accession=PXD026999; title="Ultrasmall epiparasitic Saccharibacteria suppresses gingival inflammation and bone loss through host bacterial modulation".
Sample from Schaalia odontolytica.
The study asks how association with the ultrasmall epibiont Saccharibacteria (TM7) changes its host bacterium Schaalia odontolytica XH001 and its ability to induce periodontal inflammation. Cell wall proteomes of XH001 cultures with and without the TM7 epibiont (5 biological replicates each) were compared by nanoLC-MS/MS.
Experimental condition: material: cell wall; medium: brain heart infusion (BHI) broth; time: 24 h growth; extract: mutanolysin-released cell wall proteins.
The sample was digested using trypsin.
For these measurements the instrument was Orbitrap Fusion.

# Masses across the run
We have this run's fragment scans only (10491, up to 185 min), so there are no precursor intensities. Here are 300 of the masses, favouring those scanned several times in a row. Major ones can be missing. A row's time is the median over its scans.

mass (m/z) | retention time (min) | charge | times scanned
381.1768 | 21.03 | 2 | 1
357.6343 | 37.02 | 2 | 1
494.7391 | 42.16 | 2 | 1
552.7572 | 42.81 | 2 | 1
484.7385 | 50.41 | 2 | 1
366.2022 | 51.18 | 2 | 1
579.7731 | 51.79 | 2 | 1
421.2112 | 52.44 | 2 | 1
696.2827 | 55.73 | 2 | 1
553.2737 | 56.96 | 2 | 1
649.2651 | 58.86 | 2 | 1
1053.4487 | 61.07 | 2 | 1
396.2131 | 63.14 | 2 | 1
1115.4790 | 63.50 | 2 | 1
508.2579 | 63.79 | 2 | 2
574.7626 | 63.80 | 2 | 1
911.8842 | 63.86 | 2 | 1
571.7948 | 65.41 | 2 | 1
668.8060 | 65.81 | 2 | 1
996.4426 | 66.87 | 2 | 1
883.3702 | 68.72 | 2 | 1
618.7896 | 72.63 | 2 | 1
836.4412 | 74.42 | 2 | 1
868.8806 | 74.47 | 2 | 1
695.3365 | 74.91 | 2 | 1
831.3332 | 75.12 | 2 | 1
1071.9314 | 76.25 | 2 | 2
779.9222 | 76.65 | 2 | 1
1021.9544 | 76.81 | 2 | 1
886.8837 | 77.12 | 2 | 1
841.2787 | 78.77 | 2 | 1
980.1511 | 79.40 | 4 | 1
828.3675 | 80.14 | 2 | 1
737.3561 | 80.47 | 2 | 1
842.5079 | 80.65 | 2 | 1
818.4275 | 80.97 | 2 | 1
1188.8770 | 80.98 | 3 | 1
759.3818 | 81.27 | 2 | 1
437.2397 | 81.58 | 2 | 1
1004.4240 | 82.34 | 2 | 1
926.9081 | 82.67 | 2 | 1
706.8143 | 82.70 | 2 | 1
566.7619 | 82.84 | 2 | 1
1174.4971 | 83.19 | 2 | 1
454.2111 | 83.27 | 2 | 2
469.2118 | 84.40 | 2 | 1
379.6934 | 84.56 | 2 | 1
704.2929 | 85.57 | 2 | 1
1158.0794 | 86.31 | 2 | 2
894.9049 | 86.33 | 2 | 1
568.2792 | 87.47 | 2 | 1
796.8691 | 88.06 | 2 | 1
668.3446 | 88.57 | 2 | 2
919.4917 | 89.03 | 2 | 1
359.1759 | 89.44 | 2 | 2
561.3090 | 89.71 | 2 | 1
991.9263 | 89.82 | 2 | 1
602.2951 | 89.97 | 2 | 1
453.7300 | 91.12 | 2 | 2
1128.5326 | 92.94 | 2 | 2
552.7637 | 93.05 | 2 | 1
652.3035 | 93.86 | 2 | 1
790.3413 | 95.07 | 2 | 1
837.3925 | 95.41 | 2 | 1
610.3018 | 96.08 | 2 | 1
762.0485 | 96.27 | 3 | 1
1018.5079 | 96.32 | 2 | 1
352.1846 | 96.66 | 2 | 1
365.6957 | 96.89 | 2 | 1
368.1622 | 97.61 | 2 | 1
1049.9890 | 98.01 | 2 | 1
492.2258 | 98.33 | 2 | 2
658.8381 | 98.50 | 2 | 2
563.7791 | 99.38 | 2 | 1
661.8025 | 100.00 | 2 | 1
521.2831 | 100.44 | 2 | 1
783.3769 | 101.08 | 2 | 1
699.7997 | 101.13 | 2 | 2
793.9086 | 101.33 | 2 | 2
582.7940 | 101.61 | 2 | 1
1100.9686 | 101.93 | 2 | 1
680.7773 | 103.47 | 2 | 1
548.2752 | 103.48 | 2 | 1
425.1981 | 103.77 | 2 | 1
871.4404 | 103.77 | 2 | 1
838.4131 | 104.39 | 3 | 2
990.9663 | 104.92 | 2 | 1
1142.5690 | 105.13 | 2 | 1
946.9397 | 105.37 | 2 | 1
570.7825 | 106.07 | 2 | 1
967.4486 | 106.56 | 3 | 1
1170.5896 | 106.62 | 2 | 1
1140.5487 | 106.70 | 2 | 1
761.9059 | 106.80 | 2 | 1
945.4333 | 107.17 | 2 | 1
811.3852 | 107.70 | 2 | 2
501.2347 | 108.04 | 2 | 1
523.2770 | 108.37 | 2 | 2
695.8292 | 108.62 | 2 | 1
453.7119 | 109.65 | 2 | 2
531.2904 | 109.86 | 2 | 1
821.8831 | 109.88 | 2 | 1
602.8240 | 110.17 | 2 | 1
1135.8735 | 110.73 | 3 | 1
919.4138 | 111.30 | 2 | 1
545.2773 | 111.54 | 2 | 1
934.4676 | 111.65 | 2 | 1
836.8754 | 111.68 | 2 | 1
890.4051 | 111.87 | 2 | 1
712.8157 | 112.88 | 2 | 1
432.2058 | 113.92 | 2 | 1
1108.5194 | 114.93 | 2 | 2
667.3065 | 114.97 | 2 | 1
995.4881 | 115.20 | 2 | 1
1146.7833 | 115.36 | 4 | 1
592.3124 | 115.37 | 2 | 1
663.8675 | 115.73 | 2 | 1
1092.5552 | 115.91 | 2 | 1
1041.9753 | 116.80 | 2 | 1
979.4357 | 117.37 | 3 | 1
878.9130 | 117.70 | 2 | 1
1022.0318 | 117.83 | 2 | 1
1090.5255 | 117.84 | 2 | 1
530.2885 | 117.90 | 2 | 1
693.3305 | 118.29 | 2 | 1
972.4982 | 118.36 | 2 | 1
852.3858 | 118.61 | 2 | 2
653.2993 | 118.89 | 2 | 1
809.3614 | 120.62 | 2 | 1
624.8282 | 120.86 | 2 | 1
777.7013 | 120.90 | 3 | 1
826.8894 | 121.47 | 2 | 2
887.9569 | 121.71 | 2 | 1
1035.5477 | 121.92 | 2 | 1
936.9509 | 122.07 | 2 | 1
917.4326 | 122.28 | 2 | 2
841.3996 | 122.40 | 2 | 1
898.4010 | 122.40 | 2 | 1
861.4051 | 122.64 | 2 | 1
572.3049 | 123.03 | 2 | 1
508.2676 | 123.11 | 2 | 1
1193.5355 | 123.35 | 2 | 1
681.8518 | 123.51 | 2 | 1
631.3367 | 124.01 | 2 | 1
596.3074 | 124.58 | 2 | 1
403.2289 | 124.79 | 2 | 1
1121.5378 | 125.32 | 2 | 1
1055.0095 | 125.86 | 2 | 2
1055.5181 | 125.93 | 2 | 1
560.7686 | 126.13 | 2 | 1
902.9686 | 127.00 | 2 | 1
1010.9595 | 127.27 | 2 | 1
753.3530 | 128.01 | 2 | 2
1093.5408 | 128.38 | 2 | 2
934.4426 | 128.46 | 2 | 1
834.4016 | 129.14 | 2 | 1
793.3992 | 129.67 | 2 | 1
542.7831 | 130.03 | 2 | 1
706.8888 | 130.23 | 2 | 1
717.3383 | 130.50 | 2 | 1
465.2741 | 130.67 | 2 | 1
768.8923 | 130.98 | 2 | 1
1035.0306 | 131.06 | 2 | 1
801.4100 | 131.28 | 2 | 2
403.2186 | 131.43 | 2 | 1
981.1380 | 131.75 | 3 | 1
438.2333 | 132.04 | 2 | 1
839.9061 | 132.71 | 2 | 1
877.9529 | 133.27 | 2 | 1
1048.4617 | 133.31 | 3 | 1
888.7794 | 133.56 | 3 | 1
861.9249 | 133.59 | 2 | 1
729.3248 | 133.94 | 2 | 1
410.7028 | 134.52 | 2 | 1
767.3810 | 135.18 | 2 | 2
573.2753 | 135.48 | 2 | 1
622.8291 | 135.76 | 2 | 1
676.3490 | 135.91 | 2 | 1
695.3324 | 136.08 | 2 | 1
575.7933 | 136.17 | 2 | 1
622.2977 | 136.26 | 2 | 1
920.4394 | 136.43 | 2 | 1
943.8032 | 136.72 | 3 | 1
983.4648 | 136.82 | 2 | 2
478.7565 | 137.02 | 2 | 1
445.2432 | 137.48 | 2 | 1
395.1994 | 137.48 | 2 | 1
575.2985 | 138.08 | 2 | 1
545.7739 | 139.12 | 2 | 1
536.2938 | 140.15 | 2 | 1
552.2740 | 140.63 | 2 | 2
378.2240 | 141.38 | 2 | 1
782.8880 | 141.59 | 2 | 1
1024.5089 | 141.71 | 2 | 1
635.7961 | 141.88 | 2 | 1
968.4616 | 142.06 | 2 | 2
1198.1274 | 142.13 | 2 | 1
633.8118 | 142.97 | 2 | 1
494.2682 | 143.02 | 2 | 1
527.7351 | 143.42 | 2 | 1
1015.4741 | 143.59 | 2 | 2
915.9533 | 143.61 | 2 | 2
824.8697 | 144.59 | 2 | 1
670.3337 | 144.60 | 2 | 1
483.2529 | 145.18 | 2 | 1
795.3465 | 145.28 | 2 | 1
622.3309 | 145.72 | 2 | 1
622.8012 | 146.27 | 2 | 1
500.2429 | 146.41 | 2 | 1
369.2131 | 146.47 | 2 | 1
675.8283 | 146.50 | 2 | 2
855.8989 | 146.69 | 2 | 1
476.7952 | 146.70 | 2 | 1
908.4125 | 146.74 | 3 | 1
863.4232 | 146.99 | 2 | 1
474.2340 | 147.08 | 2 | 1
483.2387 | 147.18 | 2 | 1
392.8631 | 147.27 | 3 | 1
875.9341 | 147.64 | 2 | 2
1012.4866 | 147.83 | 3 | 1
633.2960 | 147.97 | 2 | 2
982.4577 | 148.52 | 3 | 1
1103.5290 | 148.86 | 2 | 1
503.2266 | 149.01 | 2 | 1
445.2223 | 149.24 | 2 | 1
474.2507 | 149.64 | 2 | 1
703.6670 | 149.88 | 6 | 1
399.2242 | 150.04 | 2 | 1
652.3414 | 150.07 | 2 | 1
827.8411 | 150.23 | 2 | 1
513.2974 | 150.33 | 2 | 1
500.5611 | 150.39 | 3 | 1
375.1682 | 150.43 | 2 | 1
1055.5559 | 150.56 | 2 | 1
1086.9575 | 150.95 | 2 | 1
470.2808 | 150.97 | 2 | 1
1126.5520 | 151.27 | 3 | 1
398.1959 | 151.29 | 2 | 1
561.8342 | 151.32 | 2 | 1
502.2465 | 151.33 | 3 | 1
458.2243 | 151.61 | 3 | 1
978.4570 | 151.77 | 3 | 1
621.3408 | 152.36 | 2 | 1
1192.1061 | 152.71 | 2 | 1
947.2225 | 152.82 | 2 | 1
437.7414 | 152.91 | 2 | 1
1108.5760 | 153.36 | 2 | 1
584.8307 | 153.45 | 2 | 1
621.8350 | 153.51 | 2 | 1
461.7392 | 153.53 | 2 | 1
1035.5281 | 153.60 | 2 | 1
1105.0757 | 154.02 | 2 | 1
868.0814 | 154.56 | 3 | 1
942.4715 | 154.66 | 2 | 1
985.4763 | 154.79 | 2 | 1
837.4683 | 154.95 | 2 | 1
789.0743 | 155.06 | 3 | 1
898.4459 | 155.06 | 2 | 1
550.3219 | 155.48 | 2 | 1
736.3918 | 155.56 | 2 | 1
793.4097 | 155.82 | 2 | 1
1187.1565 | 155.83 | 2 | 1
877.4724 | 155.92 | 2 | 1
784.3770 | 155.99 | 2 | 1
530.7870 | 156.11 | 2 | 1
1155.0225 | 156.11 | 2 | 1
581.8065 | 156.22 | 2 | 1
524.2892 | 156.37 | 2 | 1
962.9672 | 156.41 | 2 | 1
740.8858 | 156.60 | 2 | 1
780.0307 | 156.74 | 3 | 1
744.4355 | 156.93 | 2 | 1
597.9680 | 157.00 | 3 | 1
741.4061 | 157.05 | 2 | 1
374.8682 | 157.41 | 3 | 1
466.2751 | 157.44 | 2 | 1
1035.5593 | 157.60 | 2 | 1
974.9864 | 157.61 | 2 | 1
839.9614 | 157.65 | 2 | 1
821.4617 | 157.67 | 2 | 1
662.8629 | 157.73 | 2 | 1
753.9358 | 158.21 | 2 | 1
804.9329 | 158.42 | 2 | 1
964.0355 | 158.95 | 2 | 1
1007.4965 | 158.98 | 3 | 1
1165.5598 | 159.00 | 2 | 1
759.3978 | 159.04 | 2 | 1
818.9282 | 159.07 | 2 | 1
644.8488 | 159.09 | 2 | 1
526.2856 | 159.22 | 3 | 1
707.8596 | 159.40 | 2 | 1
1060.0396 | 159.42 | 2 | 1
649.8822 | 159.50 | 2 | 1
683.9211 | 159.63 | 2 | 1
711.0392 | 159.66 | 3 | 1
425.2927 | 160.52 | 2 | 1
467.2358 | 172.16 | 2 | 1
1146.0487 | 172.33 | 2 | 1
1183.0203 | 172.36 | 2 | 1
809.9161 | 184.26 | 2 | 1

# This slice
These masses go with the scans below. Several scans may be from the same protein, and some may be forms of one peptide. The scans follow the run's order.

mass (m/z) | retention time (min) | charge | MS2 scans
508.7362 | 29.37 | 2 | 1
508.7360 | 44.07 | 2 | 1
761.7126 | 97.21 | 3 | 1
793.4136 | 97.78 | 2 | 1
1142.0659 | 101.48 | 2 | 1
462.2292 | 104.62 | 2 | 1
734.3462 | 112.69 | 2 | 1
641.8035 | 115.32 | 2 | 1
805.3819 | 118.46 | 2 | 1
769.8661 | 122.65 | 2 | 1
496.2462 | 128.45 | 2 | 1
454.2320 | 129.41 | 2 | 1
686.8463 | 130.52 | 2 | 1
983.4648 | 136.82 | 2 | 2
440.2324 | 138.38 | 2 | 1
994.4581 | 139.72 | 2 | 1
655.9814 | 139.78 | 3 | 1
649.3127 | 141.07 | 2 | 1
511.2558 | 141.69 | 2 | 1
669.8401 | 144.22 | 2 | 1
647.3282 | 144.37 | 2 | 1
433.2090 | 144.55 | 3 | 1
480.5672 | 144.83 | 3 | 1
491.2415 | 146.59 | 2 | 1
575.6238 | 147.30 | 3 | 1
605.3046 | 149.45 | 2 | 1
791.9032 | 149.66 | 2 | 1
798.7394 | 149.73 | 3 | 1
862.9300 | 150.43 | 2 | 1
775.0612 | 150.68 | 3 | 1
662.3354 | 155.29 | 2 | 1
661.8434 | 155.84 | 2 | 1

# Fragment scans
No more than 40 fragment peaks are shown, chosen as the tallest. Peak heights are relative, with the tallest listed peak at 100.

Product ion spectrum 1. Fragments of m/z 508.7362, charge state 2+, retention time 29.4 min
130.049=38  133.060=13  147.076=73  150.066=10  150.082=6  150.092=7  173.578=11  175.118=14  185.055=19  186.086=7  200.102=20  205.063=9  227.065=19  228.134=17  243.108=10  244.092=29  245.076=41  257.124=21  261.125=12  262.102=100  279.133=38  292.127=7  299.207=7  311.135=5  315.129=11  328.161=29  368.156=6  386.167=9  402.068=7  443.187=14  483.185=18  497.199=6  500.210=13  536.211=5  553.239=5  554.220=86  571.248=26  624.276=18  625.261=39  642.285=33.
Peak identities: 147.076 y1, 262.102 y2, 244.092 b2, 315.129 b3, 386.167 b4, 500.210 b5, 571.248 b6, 642.285 b7, 130.049 y1-NH3, 245.076 y2-NH3, 227.065 b2-NH3, 368.156 b4-H2O, 483.185 b5-NH3, 553.239 b6-H2O, 554.220 b6-NH3, 624.276 b7-H2O, 625.261 b7-NH3, 186.086 AN internal, 257.124 AAN internal, 328.161 AANA internal
Candidates, best first:
#1 QDAANAAIDQ, probability 0.99

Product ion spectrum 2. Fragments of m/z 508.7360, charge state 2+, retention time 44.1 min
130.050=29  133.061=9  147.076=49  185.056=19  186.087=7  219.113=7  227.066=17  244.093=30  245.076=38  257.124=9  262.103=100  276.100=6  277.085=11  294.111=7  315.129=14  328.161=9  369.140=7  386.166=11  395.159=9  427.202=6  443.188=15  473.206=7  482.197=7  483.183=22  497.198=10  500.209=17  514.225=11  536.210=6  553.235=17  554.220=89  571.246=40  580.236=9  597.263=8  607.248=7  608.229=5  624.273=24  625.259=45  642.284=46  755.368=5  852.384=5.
The same precursor as scan 1, but 15 min later. Shared peaks include that scan's b2, b3, b4, b5, b6, b7, y1 and y2.
Peak identities: 147.076 y1, 262.103 y2, 244.093 b2, 315.129 b3, 386.166 b4, 500.209 b5, 571.246 b6, 642.284 b7, 755.368 b8, 130.050 y1-NH3, 245.076 y2-NH3, 227.066 b2-NH3, 369.140 b4-NH3, 482.197 b5-H2O, 483.183 b5-NH3, 553.235 b6-H2O, 554.220 b6-NH3, 624.273 b7-H2O, 625.259 b7-NH3, 852.384 b9-H2O, 186.087 AN internal, 257.124 AAN internal, 328.161 AANA internal
Candidates, best first:
#1 QDAANAAIDQ, probability 0.99

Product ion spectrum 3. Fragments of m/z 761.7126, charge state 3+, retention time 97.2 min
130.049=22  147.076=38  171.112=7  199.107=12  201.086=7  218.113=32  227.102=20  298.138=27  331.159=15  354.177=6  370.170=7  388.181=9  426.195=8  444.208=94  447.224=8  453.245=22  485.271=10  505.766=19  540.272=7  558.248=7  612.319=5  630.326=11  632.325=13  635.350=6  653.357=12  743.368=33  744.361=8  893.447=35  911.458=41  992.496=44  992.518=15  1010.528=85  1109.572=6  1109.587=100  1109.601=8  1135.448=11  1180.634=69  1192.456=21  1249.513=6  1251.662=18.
Peak identities: 147.076 y1, 218.113 y2, 444.208 y4, 558.248 y5, 354.177 b5, 453.245 b6, 653.357 b8, 911.458 b11, 1010.528 b12, 1109.601 b13, 1180.634 b14, 1251.662 b15, 130.049 y1-NH3, 201.086 y2-NH3, 426.195 y4-H2O, 635.350 b8-H2O, 893.447 b11-H2O, 992.518 b12-H2O, 171.112 AV internal, 199.107 PE-CO internal, 227.102 PE internal, 298.138 PEA internal, 331.159 TASA internal, 370.170 SANP internal
Candidates, best first:
#1 GPAGAVTVGNSVVAAGSTASANPEAQ, probability 0.90

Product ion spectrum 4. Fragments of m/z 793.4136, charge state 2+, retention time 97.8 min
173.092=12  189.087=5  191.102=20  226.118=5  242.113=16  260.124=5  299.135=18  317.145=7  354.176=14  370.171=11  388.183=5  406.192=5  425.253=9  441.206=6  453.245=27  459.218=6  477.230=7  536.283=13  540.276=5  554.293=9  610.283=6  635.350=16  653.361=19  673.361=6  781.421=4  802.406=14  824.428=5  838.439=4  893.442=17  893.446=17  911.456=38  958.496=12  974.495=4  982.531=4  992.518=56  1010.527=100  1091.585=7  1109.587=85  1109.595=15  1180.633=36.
Compared with scan 3, this peptide measures about 697.30 Da lighter. The peaks in common include scan 3's b5, b6, b8, b11, b12, b13 and b14.
Peak identities: 191.102 y2, 406.192 y5, 477.230 y6, 226.118 b3, 354.176 b5, 453.245 b6, 554.293 b7, 653.361 b8, 824.428 b10, 911.456 b11, 1010.527 b12, 1109.595 b13, 1180.633 b14, 173.092 y2-H2O, 260.124 y3-H2O, 317.145 y4-H2O, 388.183 y5-H2O, 459.218 y6-H2O, 536.283 b7-H2O, 635.350 b8-H2O, 893.446 b11-H2O, 992.518 b12-H2O, 1091.585 b13-H2O, 425.253 a6, 982.531 a12, 189.087 ST internal
Candidates, best first:
#1 GPAGAVTVGNSVVAAGSTA, probability 0.99

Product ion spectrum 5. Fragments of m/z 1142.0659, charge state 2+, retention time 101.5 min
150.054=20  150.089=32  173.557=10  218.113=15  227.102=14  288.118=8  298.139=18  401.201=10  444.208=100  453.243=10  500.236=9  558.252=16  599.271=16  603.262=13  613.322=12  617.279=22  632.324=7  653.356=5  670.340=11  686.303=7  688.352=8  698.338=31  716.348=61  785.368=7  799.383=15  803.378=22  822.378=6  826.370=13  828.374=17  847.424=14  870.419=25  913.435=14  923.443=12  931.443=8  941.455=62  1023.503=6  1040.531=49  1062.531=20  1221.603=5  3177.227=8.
Same neutral mass as scan 3, at another charge, but 4 min later. Shared peaks include that scan's b6, b8, y2, y4 and y5.
Peak identities: 218.113 y2, 444.208 y4, 558.252 y5, 453.243 b6, 653.356 b8
Candidates, best first:
#1 GPAGAVTVGNSVVAAGSTASANPEAQ, probability 0.60

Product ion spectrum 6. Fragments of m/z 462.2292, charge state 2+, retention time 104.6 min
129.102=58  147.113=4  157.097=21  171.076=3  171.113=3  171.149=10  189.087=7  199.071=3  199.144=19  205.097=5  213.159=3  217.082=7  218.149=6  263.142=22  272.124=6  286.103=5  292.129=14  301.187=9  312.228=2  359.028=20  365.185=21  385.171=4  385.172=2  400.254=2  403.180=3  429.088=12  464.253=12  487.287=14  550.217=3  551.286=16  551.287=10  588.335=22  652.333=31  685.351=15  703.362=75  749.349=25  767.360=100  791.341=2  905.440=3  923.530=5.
Peak identities: 147.113 y1, 218.149 y2, 365.185 y3, 464.253 y4, 551.286 y5, 652.333 y6, 767.360 y7, 157.097 b2, 272.124 b3, 301.187 y3-CH4SO, 400.254 y4-CH4SO, 487.287 y5-CH4SO, 588.335 y6-CH4SO, 703.362 y7-CH4SO, 749.349 y7-H2O, 129.102 a2, 171.076 TS-H2O internal, 189.087 TS internal, 199.071 DT-H2O internal, 217.082 DT internal, 403.180 VDTS internal
Candidates, best first:
#1 GVDTSVM[+15.9949]AK, probability 0.99

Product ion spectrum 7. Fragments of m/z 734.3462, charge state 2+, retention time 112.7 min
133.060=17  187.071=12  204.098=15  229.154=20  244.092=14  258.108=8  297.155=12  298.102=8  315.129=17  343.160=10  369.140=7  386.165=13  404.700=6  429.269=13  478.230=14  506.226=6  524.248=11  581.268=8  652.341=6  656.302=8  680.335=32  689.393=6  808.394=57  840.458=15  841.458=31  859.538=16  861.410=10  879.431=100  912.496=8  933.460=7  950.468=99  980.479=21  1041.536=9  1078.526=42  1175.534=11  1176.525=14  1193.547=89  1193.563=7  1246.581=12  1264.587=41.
Peak identities: 133.060 y1, 204.098 y2, 524.248 b5, 581.268 b6, 680.335 b7, 808.394 b8, 404.700 b8(2+), 879.431 b9, 950.468 b10, 1078.526 b11, 1193.547 b12, 1264.587 b13, 187.071 y2-NH3, 258.108 y3-NH3, 1175.534 b12-H2O, 1176.525 b12-NH3, 1246.581 b13-H2O, 652.341 a7, 244.092 QD internal, 315.129 AQD internal, 386.165 AAQD internal
Candidates, best first:
#1 TGVHEGVQAAQDAAN, probability 0.99

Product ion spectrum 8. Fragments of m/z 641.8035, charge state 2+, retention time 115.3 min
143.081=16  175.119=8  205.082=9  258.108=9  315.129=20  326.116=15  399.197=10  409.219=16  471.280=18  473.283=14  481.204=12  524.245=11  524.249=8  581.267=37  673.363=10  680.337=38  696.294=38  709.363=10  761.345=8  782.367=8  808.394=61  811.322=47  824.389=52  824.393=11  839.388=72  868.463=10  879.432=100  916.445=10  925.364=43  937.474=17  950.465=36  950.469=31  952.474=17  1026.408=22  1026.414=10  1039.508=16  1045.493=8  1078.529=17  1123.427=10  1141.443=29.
Relative to scan 7, the neutral mass is about 185.09 Da lighter. The peaks in common include scan 7's b5, b6, b7, b8, b9, b10 and b11.
Peak identities: 205.082 y2, 524.245 b5, 581.267 b6, 680.337 b7, 808.394 b8, 879.432 b9, 950.469 b10, 1078.529 b11, 315.129 y3-H2O, 399.197 QAAQ internal
Candidates, best first:
#1 TGVHEGVQAAQDA, probability 0.99

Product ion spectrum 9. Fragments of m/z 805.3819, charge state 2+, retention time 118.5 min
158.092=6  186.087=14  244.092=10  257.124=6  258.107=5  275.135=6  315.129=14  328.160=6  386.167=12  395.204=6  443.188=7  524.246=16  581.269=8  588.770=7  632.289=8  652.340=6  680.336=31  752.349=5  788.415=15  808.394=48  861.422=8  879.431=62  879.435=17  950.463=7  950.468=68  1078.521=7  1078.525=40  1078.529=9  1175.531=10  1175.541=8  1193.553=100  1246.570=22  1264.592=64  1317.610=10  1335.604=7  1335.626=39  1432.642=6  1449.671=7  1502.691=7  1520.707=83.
Compared with scan 7, this peptide measures about 142.07 Da heavier. Recurring here: that scan's b6, b7, b8, b9, b10, b11, b12 and b13. Moved by the same mass: that scan's y1 to 275.135 (y3 here).
Peak identities: 275.135 y3, 395.204 b4, 524.246 b5, 581.269 b6, 680.336 b7, 808.394 b8, 879.431 b9, 950.468 b10, 1078.529 b11, 1193.553 b12, 1264.592 b13, 1335.626 b14, 1449.671 b15, 1520.707 b16, 257.124 y3-H2O, 258.107 y3-NH3, 328.160 y4-H2O, 861.422 b9-H2O, 1175.541 b12-H2O, 588.770 b12-NH3(2+), 1246.570 b13-H2O, 1317.610 b14-H2O, 1432.642 b15-NH3, 1502.691 b16-H2O, 752.349 b16-NH3(2+), 652.340 a7, 158.092 AN-CO internal, 186.087 AN internal, 244.092 QD internal, 315.129 AQD internal, 386.167 AAQD internal
Candidates, best first:
#1 TGVHEGVQAAQDAANAA, probability 0.99

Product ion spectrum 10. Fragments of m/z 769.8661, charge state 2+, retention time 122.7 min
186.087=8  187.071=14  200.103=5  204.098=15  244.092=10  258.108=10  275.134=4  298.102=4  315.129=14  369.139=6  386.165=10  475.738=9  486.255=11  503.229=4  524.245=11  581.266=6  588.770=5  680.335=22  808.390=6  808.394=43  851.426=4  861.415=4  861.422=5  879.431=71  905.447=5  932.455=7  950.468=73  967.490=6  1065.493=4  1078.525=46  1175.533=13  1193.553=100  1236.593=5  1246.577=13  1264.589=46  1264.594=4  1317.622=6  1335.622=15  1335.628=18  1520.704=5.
Compared with scan 9, the neutral mass is about 71.03 Da lighter. The peaks in common include scan 9's b7, b8, b9, b10, b11, b12, b13 and b14. Moved by the same mass: scan 9's y3 to 204.098 (y2 here).
Peak identities: 204.098 y2, 275.134 y3, 524.245 b5, 581.266 b6, 680.335 b7, 808.394 b8, 879.431 b9, 950.468 b10, 475.738 b10(2+), 1078.525 b11, 1193.553 b12, 1264.589 b13, 1335.628 b14, 186.087 y2-H2O, 187.071 y2-NH3, 258.108 y3-NH3, 861.422 b9-H2O, 932.455 b10-H2O, 1175.533 b12-H2O, 588.770 b12-NH3(2+), 1246.577 b13-H2O, 1317.622 b14-H2O, 1236.593 a13, 200.103 QA internal, 244.092 QD internal, 315.129 AQD internal, 386.165 AAQD internal
Candidates, best first:
#1 TGVHEGVQAAQDAANA, probability 0.99

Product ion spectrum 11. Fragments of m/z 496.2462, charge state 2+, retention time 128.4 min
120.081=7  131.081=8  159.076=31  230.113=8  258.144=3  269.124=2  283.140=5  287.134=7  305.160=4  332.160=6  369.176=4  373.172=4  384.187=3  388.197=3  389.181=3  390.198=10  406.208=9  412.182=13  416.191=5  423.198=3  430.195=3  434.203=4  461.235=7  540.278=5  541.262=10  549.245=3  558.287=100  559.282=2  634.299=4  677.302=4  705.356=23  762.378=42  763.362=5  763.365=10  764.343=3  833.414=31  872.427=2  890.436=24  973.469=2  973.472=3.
Peak identities: 390.198 y3, 461.235 y4, 558.287 y5, 705.356 y6, 762.378 y7, 833.414 y8, 890.436 y9, 159.076 b2, 230.113 b3, 287.134 b4, 434.203 b5, 258.144 y2-H2O, 373.172 y3-NH3, 540.278 y5-H2O, 541.262 y5-NH3, 872.427 y9-H2O, 269.124 b4-H2O, 416.191 b5-H2O, 131.081 a2, 406.208 a5, 283.140 PAN internal, 412.182 PANE internal, 120.081 imm F
Candidates, best first:
#1 TGAGFPANEK, probability 0.99

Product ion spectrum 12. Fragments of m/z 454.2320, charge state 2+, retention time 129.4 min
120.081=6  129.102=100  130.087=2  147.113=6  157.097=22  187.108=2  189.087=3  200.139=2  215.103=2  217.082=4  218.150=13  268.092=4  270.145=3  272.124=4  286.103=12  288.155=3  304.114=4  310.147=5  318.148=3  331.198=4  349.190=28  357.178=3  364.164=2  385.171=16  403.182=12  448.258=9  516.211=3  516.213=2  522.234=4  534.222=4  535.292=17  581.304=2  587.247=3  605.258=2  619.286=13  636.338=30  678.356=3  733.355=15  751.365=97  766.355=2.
Against scan 6, this peptide measures about 15.99 Da lighter. Shared peaks include scan 6's b2, b3, y1 and y2. Moved by the same mass: scan 6's y3 to 349.190, y4 to 448.258, y5 to 535.292, y6 to 636.338, y7 to 751.365.
Peak identities: 147.113 y1, 218.150 y2, 349.190 y3, 448.258 y4, 535.292 y5, 636.338 y6, 751.365 y7, 157.097 b2, 272.124 b3, 130.087 y1-NH3, 200.139 y2-H2O, 733.355 y7-H2O, 129.102 a2, 187.108 SV internal, 189.087 TS internal, 215.103 VD internal, 217.082 DT internal, 270.145 TSV-H2O internal, 286.103 DTS-H2O internal, 288.155 TSV internal, 304.114 DTS internal, 318.148 SVM internal, 403.182 VDTS internal
Candidates, best first:
#1 GVDTSVMAK, probability 0.99

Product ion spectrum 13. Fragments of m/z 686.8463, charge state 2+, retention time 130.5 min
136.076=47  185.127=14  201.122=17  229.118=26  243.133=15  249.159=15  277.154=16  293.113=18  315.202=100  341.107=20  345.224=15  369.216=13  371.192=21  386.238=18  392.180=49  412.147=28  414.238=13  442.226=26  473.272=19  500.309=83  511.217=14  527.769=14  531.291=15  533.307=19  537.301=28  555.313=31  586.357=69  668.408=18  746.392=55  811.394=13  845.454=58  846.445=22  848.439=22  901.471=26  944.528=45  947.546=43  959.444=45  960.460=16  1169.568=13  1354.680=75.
Peak identities: 586.357 y6, 746.392 y7, 845.454 y8, 944.528 y9, 341.107 b4-NH3, 412.147 b5-NH3, 511.217 b6-NH3
Candidates, best first:
#1 QGDGAVVC[+57.0215]PGATIK, probability 0.90

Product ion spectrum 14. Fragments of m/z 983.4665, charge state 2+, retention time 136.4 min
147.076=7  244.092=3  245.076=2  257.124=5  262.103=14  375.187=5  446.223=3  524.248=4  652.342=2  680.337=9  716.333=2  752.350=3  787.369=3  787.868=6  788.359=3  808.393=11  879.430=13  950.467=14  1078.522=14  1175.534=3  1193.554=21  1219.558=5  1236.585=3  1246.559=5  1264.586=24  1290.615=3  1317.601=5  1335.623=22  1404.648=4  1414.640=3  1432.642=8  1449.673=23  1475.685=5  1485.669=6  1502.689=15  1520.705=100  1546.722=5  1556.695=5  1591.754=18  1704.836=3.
Compared with scan 9, this peptide measures about 356.17 Da heavier. Recurring here: that scan's b9, b10, b11, b12, b13, b14, b15 and b16.
Peak identities: 147.076 y1, 262.103 y2, 375.187 y3, 446.223 y4, 524.248 b5, 680.337 b7, 808.393 b8, 879.430 b9, 950.467 b10, 1078.522 b11, 1193.554 b12, 1264.586 b13, 1335.623 b14, 1449.673 b15, 1520.705 b16, 1591.754 b17, 1704.836 b18, 244.092 y2-H2O, 245.076 y2-NH3, 1175.534 b12-H2O, 1432.642 b15-NH3, 716.333 b15-H2O(2+), 1502.689 b16-H2O, 752.350 b16-NH3(2+), 787.369 b17-H2O(2+), 787.868 b17-NH3(2+), 652.342 a7, 257.124 AAN internal
Candidates, best first:
#1 TGVHEGVQAAQDAANAAIDQ, probability 0.99

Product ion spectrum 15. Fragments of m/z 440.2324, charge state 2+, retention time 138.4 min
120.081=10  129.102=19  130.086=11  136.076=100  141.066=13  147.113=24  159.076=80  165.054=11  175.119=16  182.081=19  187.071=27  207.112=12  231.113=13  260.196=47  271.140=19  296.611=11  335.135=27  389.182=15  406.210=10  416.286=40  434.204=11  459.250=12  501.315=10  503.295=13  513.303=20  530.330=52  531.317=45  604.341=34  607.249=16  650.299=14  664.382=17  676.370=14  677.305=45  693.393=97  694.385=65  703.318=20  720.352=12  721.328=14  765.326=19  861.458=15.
Peak identities: 147.113 y1, 260.196 y2, 416.286 y4, 530.330 y5, 693.393 y6, 187.071 b2, 129.102 y1-H2O, 130.086 y1-NH3, 513.303 y5-NH3, 676.370 y6-NH3, 159.076 a2, 271.140 NGV internal, 335.135 YNG internal, 434.204 YNGV internal, 136.076 imm Y
Candidates, best first:
#1 DAYNGVLK, probability 0.99

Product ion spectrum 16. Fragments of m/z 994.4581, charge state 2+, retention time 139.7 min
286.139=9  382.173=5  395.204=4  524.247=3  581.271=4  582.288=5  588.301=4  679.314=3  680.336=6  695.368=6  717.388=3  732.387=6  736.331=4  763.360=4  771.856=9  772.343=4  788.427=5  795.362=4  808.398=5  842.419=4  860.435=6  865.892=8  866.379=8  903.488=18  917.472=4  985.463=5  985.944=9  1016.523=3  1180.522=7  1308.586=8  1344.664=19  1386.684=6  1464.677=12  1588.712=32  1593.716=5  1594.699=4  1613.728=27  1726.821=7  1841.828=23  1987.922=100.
Against scan 14, the neutral mass is about 21.98 Da heavier. The peaks in common include that scan's b5, b7 and b8. Moved by the same mass: that scan's b17 to 1613.728, b18 to 1726.821.
Peak identities: 1180.522 y12, 1308.586 y13, 1464.677 y15, 1593.716 y16, 865.892 y17(2+), 395.204 b4, 524.247 b5, 581.271 b6, 680.336 b7, 808.398 b8, 679.314 b14(2+), 736.331 b15(2+), 771.856 b16(2+), 1613.728 b17, 1726.821 b18, 1841.828 b19, 985.463 precursor-H2O(2+), 985.944 precursor-NH3(2+), 1987.922 precursor, 286.139 EGV internal
Candidates, best first:
#1 TGVHEGVQAAQDAANAAIDQ with a sodium ion in place of a proton (+21.982 Da); the site is not settled, probability 0.90

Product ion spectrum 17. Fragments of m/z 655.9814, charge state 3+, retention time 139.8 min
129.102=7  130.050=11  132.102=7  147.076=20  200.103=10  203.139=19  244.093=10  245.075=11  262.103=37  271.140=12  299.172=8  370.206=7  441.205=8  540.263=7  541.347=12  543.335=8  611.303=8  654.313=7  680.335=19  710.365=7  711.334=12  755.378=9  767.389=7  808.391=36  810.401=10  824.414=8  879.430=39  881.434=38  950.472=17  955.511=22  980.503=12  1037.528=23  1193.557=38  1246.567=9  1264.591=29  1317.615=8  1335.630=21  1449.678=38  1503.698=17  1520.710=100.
Same neutral mass as scan 14, in a different charge state, but 3 min later. Shared peaks include that scan's b10, b12, b13, b14, b15, b16, y1 and y2.
Peak identities: 147.076 y1, 262.103 y2, 680.335 b7, 808.391 b8, 879.430 b9, 950.472 b10, 1193.557 b12, 1264.591 b13, 1335.630 b14, 1449.678 b15, 1520.710 b16, 130.050 y1-NH3, 244.093 y2-H2O, 245.075 y2-NH3, 1246.567 b13-H2O, 1317.615 b14-H2O, 1503.698 b16-NH3, 200.103 QA internal, 271.140 QAA internal, 299.172 VQA internal, 370.206 VQAA internal
Candidates, best first:
#1 TGVHEGVQAAQDAANAAIDQ, probability 0.99

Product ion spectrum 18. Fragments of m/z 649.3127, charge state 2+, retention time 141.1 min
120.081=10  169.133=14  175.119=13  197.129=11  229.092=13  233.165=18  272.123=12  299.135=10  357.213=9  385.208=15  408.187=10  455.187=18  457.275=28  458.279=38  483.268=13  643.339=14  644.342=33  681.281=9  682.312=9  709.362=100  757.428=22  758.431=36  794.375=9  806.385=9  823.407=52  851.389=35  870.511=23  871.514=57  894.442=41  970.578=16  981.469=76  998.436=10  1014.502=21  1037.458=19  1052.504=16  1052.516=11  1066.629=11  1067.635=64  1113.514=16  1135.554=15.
Peak identities: 483.268 y4, 709.362 y6, 823.407 y7, 894.442 y8, 981.469 y9, 1052.516 y10, 806.385 y7-NH3, 1135.554 y11-H2O, 299.135 b4-H2O
Candidates, best first:
#1 GSTASANPEAQHK, probability 0.99

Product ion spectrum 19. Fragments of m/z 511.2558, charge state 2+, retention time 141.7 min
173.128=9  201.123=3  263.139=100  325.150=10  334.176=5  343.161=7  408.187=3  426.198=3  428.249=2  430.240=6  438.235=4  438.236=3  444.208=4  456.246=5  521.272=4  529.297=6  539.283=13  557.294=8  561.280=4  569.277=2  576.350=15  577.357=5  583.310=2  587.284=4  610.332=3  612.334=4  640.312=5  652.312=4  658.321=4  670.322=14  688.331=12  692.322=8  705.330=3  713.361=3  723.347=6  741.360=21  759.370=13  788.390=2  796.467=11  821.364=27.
Peak identities: 263.139 y2, 334.176 y3, 343.161 b4, 444.208 b5, 557.294 b6, 688.331 b7, 759.370 b8, 325.150 b4-H2O, 426.198 b5-H2O, 539.283 b6-H2O, 670.322 b7-H2O, 741.360 b8-H2O, 529.297 a6, 456.246 PSGTI internal, 587.284 PSGTIM internal
Candidates, best first:
#1 TPSGTIMAPF, probability 0.99

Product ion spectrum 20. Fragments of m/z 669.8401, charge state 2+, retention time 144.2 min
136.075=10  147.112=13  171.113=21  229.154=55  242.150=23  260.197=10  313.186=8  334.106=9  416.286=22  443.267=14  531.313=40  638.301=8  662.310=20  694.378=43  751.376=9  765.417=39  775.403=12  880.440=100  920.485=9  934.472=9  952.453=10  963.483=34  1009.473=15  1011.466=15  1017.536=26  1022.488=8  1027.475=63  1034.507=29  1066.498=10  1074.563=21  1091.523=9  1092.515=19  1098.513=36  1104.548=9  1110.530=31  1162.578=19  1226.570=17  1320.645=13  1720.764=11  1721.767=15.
Against scan 15, the neutral mass is about 459.22 Da heavier. Shared peaks include scan 15's y1, y2 and y4.
Peak identities: 147.112 y1, 260.197 y2, 416.286 y4, 171.113 b2, 242.150 b3, 313.186 b4, 1009.473 y9-NH3, 136.075 imm Y
Candidates, best first:
#1 LGAAM[+15.9949]DAYNGVLK, probability 0.90

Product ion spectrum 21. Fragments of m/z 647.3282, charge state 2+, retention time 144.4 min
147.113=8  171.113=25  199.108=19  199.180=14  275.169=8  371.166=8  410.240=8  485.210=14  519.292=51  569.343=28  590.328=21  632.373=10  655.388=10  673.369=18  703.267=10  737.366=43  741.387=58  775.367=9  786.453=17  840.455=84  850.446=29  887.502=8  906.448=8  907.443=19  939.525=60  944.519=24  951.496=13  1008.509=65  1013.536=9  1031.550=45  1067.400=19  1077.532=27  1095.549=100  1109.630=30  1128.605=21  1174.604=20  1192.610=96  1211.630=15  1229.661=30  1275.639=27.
Peak identities: 147.113 y1, 275.169 y3, 519.292 y5, 590.328 y6, 737.366 y7, 850.446 y8, 951.496 y9, 1008.509 y10, 1095.549 y11, 1192.610 y12, 199.108 b2, 775.367 b8, 673.369 y7-CH4SO, 786.453 y8-CH4SO, 887.502 y9-CH4SO, 944.519 y10-CH4SO, 1031.550 y11-CH4SO, 1077.532 y11-H2O, 1128.605 y12-CH4SO, 171.113 a2
Candidates, best first:
#1 TPSGTIM[+15.9949]APFGAK, probability 0.99

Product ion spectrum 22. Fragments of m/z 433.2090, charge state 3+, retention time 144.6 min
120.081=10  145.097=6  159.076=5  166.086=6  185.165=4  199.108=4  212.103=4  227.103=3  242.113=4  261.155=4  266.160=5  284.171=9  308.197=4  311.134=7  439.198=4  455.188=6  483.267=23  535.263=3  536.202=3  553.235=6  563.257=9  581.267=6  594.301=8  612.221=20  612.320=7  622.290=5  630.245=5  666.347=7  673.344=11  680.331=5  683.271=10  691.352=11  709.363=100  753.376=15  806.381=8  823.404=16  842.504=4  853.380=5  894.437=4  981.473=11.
The same neutral mass as scan 18, at another charge, but 3 min later. The peaks in common include scan 18's y4, y6, y7, y8 and y9.
Peak identities: 284.171 y2, 483.267 y4, 709.363 y6, 823.404 y7, 894.437 y8, 981.473 y9, 266.160 y2-H2O, 594.301 y5-H2O, 691.352 y6-H2O, 806.381 y7-NH3, 159.076 AS internal, 199.108 PE-CO internal, 212.103 NP internal, 227.103 PE internal, 563.257 PEAQH internal
Candidates, best first:
#1 GSTASANPEAQHK, probability 0.99

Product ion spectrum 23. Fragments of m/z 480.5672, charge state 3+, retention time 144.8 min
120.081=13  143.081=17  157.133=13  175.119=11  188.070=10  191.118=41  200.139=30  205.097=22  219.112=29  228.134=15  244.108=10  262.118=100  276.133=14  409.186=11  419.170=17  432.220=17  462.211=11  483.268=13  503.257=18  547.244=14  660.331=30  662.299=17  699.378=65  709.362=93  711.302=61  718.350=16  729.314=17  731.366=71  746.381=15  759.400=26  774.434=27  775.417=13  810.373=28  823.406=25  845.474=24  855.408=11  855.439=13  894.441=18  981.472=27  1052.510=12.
Relative to scan 18, this peptide measures about 142.07 Da heavier. Recurring here: scan 18's y4, y6, y7, y8, y9 and y10.
Peak identities: 483.268 y4, 709.362 y6, 823.406 y7, 894.441 y8, 981.472 y9, 1052.510 y10, 143.081 b2, 810.373 b10-H2O
Candidates, best first:
#1 AAGSTASANPEAQHK, probability 0.99

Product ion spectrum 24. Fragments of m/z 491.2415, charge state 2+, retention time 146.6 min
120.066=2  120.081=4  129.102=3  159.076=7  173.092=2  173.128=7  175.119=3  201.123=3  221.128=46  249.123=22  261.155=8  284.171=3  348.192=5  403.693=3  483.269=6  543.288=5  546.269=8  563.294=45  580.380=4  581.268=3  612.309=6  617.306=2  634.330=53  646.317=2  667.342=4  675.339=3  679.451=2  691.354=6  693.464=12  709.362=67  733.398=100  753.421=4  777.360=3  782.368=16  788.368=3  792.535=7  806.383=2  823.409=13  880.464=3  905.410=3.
Compared with scan 22, the neutral mass is about 316.14 Da lighter. The peaks in common include scan 22's y2, y4, y6 and y7.
Peak identities: 284.171 y2, 483.269 y4, 612.309 y5, 709.362 y6, 823.409 y7, 159.076 b2, 129.102 y1-H2O, 691.354 y6-H2O, 806.383 y7-NH3, 403.693 y7-NH3(2+)
Candidates, best first:
#1 SANPEAQHK, probability 0.99

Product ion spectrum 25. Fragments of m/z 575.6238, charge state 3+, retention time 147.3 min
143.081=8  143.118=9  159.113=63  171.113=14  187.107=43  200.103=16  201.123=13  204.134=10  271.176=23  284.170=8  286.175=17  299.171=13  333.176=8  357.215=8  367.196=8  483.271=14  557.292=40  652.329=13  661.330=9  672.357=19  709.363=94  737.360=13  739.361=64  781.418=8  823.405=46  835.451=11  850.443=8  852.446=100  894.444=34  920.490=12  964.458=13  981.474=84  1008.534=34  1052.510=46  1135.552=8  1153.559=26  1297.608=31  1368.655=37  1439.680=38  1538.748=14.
Relative to scan 23, this peptide measures about 285.17 Da heavier. The peaks in common include scan 23's y4, y6, y7, y8, y9 and y10.
Peak identities: 284.170 y2, 483.271 y4, 709.363 y6, 823.405 y7, 894.444 y8, 981.474 y9, 1052.510 y10, 1153.559 y11, 1297.608 y13, 1368.655 y14, 1439.680 y15, 1538.748 y16, 187.107 b2, 286.175 b3, 357.215 b4, 964.458 y9-NH3, 1135.552 y11-H2O, 159.113 a2, 143.081 AA internal, 143.118 VA-CO internal, 171.113 VA internal, 200.103 AQ internal, 299.171 VAAG internal
Candidates, best first:
#1 SVVAAGSTASANPEAQHK, probability 0.99

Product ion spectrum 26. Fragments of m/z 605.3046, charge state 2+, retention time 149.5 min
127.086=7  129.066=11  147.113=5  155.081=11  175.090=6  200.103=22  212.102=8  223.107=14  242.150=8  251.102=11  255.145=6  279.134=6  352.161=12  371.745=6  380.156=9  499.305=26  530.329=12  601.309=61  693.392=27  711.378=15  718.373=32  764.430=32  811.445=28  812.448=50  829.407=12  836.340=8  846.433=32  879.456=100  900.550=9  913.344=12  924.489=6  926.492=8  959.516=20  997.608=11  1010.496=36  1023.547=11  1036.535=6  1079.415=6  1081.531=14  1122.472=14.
Relative to scan 15, the neutral mass is about 330.14 Da heavier. Shared peaks include scan 15's y1, y5 and y6.
Peak identities: 147.113 y1, 530.329 y5, 693.392 y6, 764.430 y7, 879.456 y8, 1010.496 y9, 1081.531 y10, 129.066 b2, 200.103 b3
Candidates, best first:
#1 GAAMDAYNGVLK, probability 0.90

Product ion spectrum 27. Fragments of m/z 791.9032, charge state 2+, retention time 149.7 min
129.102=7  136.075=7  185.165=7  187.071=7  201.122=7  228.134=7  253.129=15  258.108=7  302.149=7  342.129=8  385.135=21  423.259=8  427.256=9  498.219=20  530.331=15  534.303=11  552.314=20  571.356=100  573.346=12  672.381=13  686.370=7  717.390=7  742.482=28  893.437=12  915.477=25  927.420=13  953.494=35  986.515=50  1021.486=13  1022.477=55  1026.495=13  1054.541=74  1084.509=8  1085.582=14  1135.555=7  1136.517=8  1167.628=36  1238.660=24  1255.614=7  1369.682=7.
Peak identities: 423.259 y3, 953.494 y8, 1054.541 y9, 1167.628 y10, 1238.660 y11, 129.102 y1-H2O, 1255.614 b13-H2O, 258.108 GEA internal, 136.075 imm Y
Candidates, best first:
#1 GTGEALTSDQTVLYK, probability 0.90

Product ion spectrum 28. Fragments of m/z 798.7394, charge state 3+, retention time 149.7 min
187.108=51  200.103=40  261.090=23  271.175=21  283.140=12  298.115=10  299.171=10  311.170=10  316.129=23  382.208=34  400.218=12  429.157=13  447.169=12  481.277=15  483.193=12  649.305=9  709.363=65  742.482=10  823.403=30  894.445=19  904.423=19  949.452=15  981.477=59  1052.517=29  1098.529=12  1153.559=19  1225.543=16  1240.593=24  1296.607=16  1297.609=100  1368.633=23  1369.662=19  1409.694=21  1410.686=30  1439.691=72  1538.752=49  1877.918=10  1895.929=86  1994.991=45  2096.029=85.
Against scan 25, the neutral mass is about 669.35 Da heavier. Recurring here: scan 25's y8, y9, y10, y11, y13, y14, y15 and y16.
Peak identities: 709.363 y6, 823.403 y7, 894.445 y8, 981.477 y9, 1052.517 y10, 1153.559 y11, 1240.593 y12, 1297.609 y13, 649.305 y13(2+), 1368.633 y14, 1439.691 y15, 1538.752 y16, 1895.929 y20, 1994.991 y21, 2096.029 y22, 200.103 b3, 299.171 b4, 400.218 b5, 1877.918 y20-H2O, 382.208 b5-H2O, 481.277 b6-H2O, 271.175 a4, 187.108 SV internal, 283.140 ANP internal
Candidates, best first:
#1 AGAVTVGNSVVAAGSTASANPEAQHK, probability 0.99

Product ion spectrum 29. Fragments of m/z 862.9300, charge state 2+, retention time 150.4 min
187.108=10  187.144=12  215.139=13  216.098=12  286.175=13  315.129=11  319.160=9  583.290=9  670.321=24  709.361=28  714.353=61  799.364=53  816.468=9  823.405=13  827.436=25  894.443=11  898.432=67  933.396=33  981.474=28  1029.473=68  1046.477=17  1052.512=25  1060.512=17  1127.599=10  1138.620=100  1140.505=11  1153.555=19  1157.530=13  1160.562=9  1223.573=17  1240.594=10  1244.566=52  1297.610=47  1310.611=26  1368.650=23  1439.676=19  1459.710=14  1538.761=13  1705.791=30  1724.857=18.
Same neutral mass as scan 25, in a different charge state, but 3 min later. Recurring here: that scan's y8, y9, y10, y11, y13, y14, y15 and y16.
Peak identities: 709.361 y6, 823.405 y7, 894.443 y8, 981.474 y9, 1052.512 y10, 1153.555 y11, 1240.594 y12, 1297.610 y13, 1368.650 y14, 1439.676 y15, 1538.761 y16, 187.108 b2, 286.175 b3, 1223.573 y12-NH3, 1724.857 precursor, 216.098 AGS internal
Candidates, best first:
#1 SVVAAGSTASANPEAQHK, probability 0.99

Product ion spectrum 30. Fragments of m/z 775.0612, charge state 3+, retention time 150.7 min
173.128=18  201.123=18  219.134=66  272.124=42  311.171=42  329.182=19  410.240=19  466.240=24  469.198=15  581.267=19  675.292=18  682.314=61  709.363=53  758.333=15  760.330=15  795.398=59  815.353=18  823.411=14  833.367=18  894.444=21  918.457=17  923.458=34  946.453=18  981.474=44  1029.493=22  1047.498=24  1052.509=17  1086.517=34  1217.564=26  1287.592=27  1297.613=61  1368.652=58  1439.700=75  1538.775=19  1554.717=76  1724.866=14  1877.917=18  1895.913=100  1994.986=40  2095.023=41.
Relative to scan 28, the neutral mass is about 71.03 Da lighter. The peaks in common include scan 28's y8, y9, y10, y13, y14, y15, y20 and y21. Shifted by that mass: that scan's b5 to 329.182 (b4 here).
Peak identities: 709.363 y6, 823.411 y7, 894.444 y8, 981.474 y9, 1052.509 y10, 1297.613 y13, 1368.652 y14, 1439.700 y15, 1724.866 y18, 1895.913 y20, 1994.986 y21, 329.182 b4, 466.240 y4-NH3, 1877.917 y20-H2O, 311.171 b4-H2O, 410.240 b5-H2O, 173.128 VT-CO internal, 201.123 VT internal
Candidates, best first:
#1 GAVTVGNSVVAAGSTASANPEAQHK, probability 0.99

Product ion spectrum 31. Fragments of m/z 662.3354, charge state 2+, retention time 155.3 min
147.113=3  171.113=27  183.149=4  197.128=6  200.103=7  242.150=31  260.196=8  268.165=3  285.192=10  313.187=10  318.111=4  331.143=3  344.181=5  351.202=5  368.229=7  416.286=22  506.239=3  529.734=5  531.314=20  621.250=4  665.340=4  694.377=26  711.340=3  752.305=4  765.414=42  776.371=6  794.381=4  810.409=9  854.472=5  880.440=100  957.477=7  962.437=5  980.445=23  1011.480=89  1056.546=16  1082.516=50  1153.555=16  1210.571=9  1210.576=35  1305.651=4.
Relative to scan 20, the neutral mass is about 15.01 Da lighter. The peaks in common include scan 20's b2, b3, b4, y1, y2 and y4.
Peak identities: 147.113 y1, 260.196 y2, 416.286 y4, 531.314 y5, 694.377 y6, 765.414 y7, 880.440 y8, 1011.480 y9, 506.239 y9(2+), 1082.516 y10, 1153.555 y11, 1210.576 y12, 171.113 b2, 242.150 b3, 313.187 b4, 285.192 a4, 200.103 GAA internal, 318.111 AMD internal, 331.143 GAAM internal
Candidates, best first:
#1 LGAAMDAYN[+0.9840]GVLK, probability 0.99

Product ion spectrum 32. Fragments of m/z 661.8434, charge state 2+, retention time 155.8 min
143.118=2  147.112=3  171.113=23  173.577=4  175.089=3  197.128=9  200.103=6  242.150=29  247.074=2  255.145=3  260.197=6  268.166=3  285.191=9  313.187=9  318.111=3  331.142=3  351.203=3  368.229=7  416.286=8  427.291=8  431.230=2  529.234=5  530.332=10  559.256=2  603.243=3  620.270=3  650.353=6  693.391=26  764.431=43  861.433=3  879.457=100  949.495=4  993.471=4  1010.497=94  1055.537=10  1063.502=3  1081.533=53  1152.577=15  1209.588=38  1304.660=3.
Compared with scan 31, this peptide measures about 0.98 Da lighter. Recurring here: that scan's b2, b3, b4, y1, y2 and y4. Shifted by that mass: scan 31's y5 to 530.332, y6 to 693.391, y7 to 764.431, y8 to 879.457, y9 to 1010.497.
Peak identities: 147.112 y1, 260.197 y2, 416.286 y4, 530.332 y5, 693.391 y6, 764.431 y7, 879.457 y8, 1010.497 y9, 1081.533 y10, 1152.577 y11, 1209.588 y12, 171.113 b2, 242.150 b3, 313.187 b4, 559.256 b6, 431.230 y8-H2O(2+), 993.471 y9-NH3, 143.118 a2, 285.191 a4, 200.103 GAA internal, 247.074 MD internal, 318.111 AMD internal, 331.142 GAAM internal
Candidates, best first:
#1 LGAAMDAYNGVLK, probability 0.99

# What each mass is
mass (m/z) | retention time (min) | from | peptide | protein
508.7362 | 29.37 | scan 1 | QDAANAAIDQ | Extracellular solute-binding protein (A0A857A5Y4)
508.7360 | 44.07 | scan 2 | QDAANAAIDQ | Extracellular solute-binding protein (A0A857A5Y4)
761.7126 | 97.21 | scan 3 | GPAGAVTVGNSVVAAGSTASANPEAQ | Extracellular solute-binding protein (A0A857A5Y4)
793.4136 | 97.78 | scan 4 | GPAGAVTVGNSVVAAGSTA | Extracellular solute-binding protein (A0A857A5Y4)
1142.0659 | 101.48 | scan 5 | GPAGAVTVGNSVVAAGSTASANPEAQ (uncertain) | Extracellular solute-binding protein (A0A857A5Y4), if the peptide is right
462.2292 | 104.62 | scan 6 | GVDTSVM[+15.9949]AK | Extracellular solute-binding protein (A0A857A5Y4)
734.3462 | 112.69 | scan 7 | TGVHEGVQAAQDAAN | Extracellular solute-binding protein (A0A857A5Y4)
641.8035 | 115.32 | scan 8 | TGVHEGVQAAQDA | Extracellular solute-binding protein (A0A857A5Y4)
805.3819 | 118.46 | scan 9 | TGVHEGVQAAQDAANAA | Extracellular solute-binding protein (A0A857A5Y4)
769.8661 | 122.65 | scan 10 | TGVHEGVQAAQDAANA | Extracellular solute-binding protein (A0A857A5Y4)
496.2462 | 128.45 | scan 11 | TGAGFPANEK | Extracellular solute-binding protein (A0A857A5Y4)
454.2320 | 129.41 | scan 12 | GVDTSVMAK | Extracellular solute-binding protein (A0A857A5Y4)
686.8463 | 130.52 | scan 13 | QGDGAVVC[+57.0215]PGATIK | peptidylprolyl isomerase (A0A0V8RT06)
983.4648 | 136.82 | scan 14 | TGVHEGVQAAQDAANAAIDQ | Extracellular solute-binding protein (A0A857A5Y4)
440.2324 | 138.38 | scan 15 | DAYNGVLK | Extracellular solute-binding protein (A0A857A5Y4)
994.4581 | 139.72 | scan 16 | TGVHEGVQAAQDAANAAIDQ and a sodium ion in place of a proton (+21.982 Da), position not fixed by the fragments | Extracellular solute-binding protein (A0A857A5Y4)
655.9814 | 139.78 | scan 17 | TGVHEGVQAAQDAANAAIDQ | Extracellular solute-binding protein (A0A857A5Y4)
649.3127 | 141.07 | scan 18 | GSTASANPEAQHK | Extracellular solute-binding protein (A0A857A5Y4)
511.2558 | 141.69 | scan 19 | TPSGTIMAPF | Extracellular solute-binding protein (A0A857A5Y4)
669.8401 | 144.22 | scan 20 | LGAAM[+15.9949]DAYNGVLK | Extracellular solute-binding protein (A0A857A5Y4)
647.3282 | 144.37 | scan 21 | TPSGTIM[+15.9949]APFGAK | Extracellular solute-binding protein (A0A857A5Y4)
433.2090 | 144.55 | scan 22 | GSTASANPEAQHK | Extracellular solute-binding protein (A0A857A5Y4)
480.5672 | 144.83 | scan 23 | AAGSTASANPEAQHK | Extracellular solute-binding protein (A0A857A5Y4)
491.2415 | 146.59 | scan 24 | SANPEAQHK | Extracellular solute-binding protein (A0A857A5Y4)
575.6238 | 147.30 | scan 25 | SVVAAGSTASANPEAQHK | Extracellular solute-binding protein (A0A857A5Y4)
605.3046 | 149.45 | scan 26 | GAAMDAYNGVLK | Extracellular solute-binding protein (A0A857A5Y4)
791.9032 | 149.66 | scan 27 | GTGEALTSDQTVLYK | peptidylprolyl isomerase (A0A0V8RT06)
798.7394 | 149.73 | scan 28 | AGAVTVGNSVVAAGSTASANPEAQHK | Extracellular solute-binding protein (A0A857A5Y4)
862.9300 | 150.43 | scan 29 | SVVAAGSTASANPEAQHK | Extracellular solute-binding protein (A0A857A5Y4)
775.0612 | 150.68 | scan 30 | GAVTVGNSVVAAGSTASANPEAQHK | Extracellular solute-binding protein (A0A857A5Y4)
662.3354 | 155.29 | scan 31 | LGAAMDAYN[+0.9840]GVLK | Extracellular solute-binding protein (A0A857A5Y4)
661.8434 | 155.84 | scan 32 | LGAAMDAYNGVLK | Extracellular solute-binding protein (A0A857A5Y4)

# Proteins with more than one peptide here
- Scans 1, 2, 3, 4, 6, 7, 8, 9, 10, 11, 12, 14, 15, 16, 17, 18, 19, 20, 21, 22, 23, 24, 25, 26, 28, 29, 30, 31 and 32: 21 peptides of Extracellular solute-binding protein (FOC40_02760, A0A857A5Y4). These scans cover residues 314-341, 358-367, 380-414 and 421-440 of its 440 residues. Scan 5 may belong here too.
- Scans 13 and 27: 2 peptides of peptidylprolyl isomerase (APY09_07020, A0A0V8RT06). These scans cover residues 96-109 and 246-260 of its 335 residues.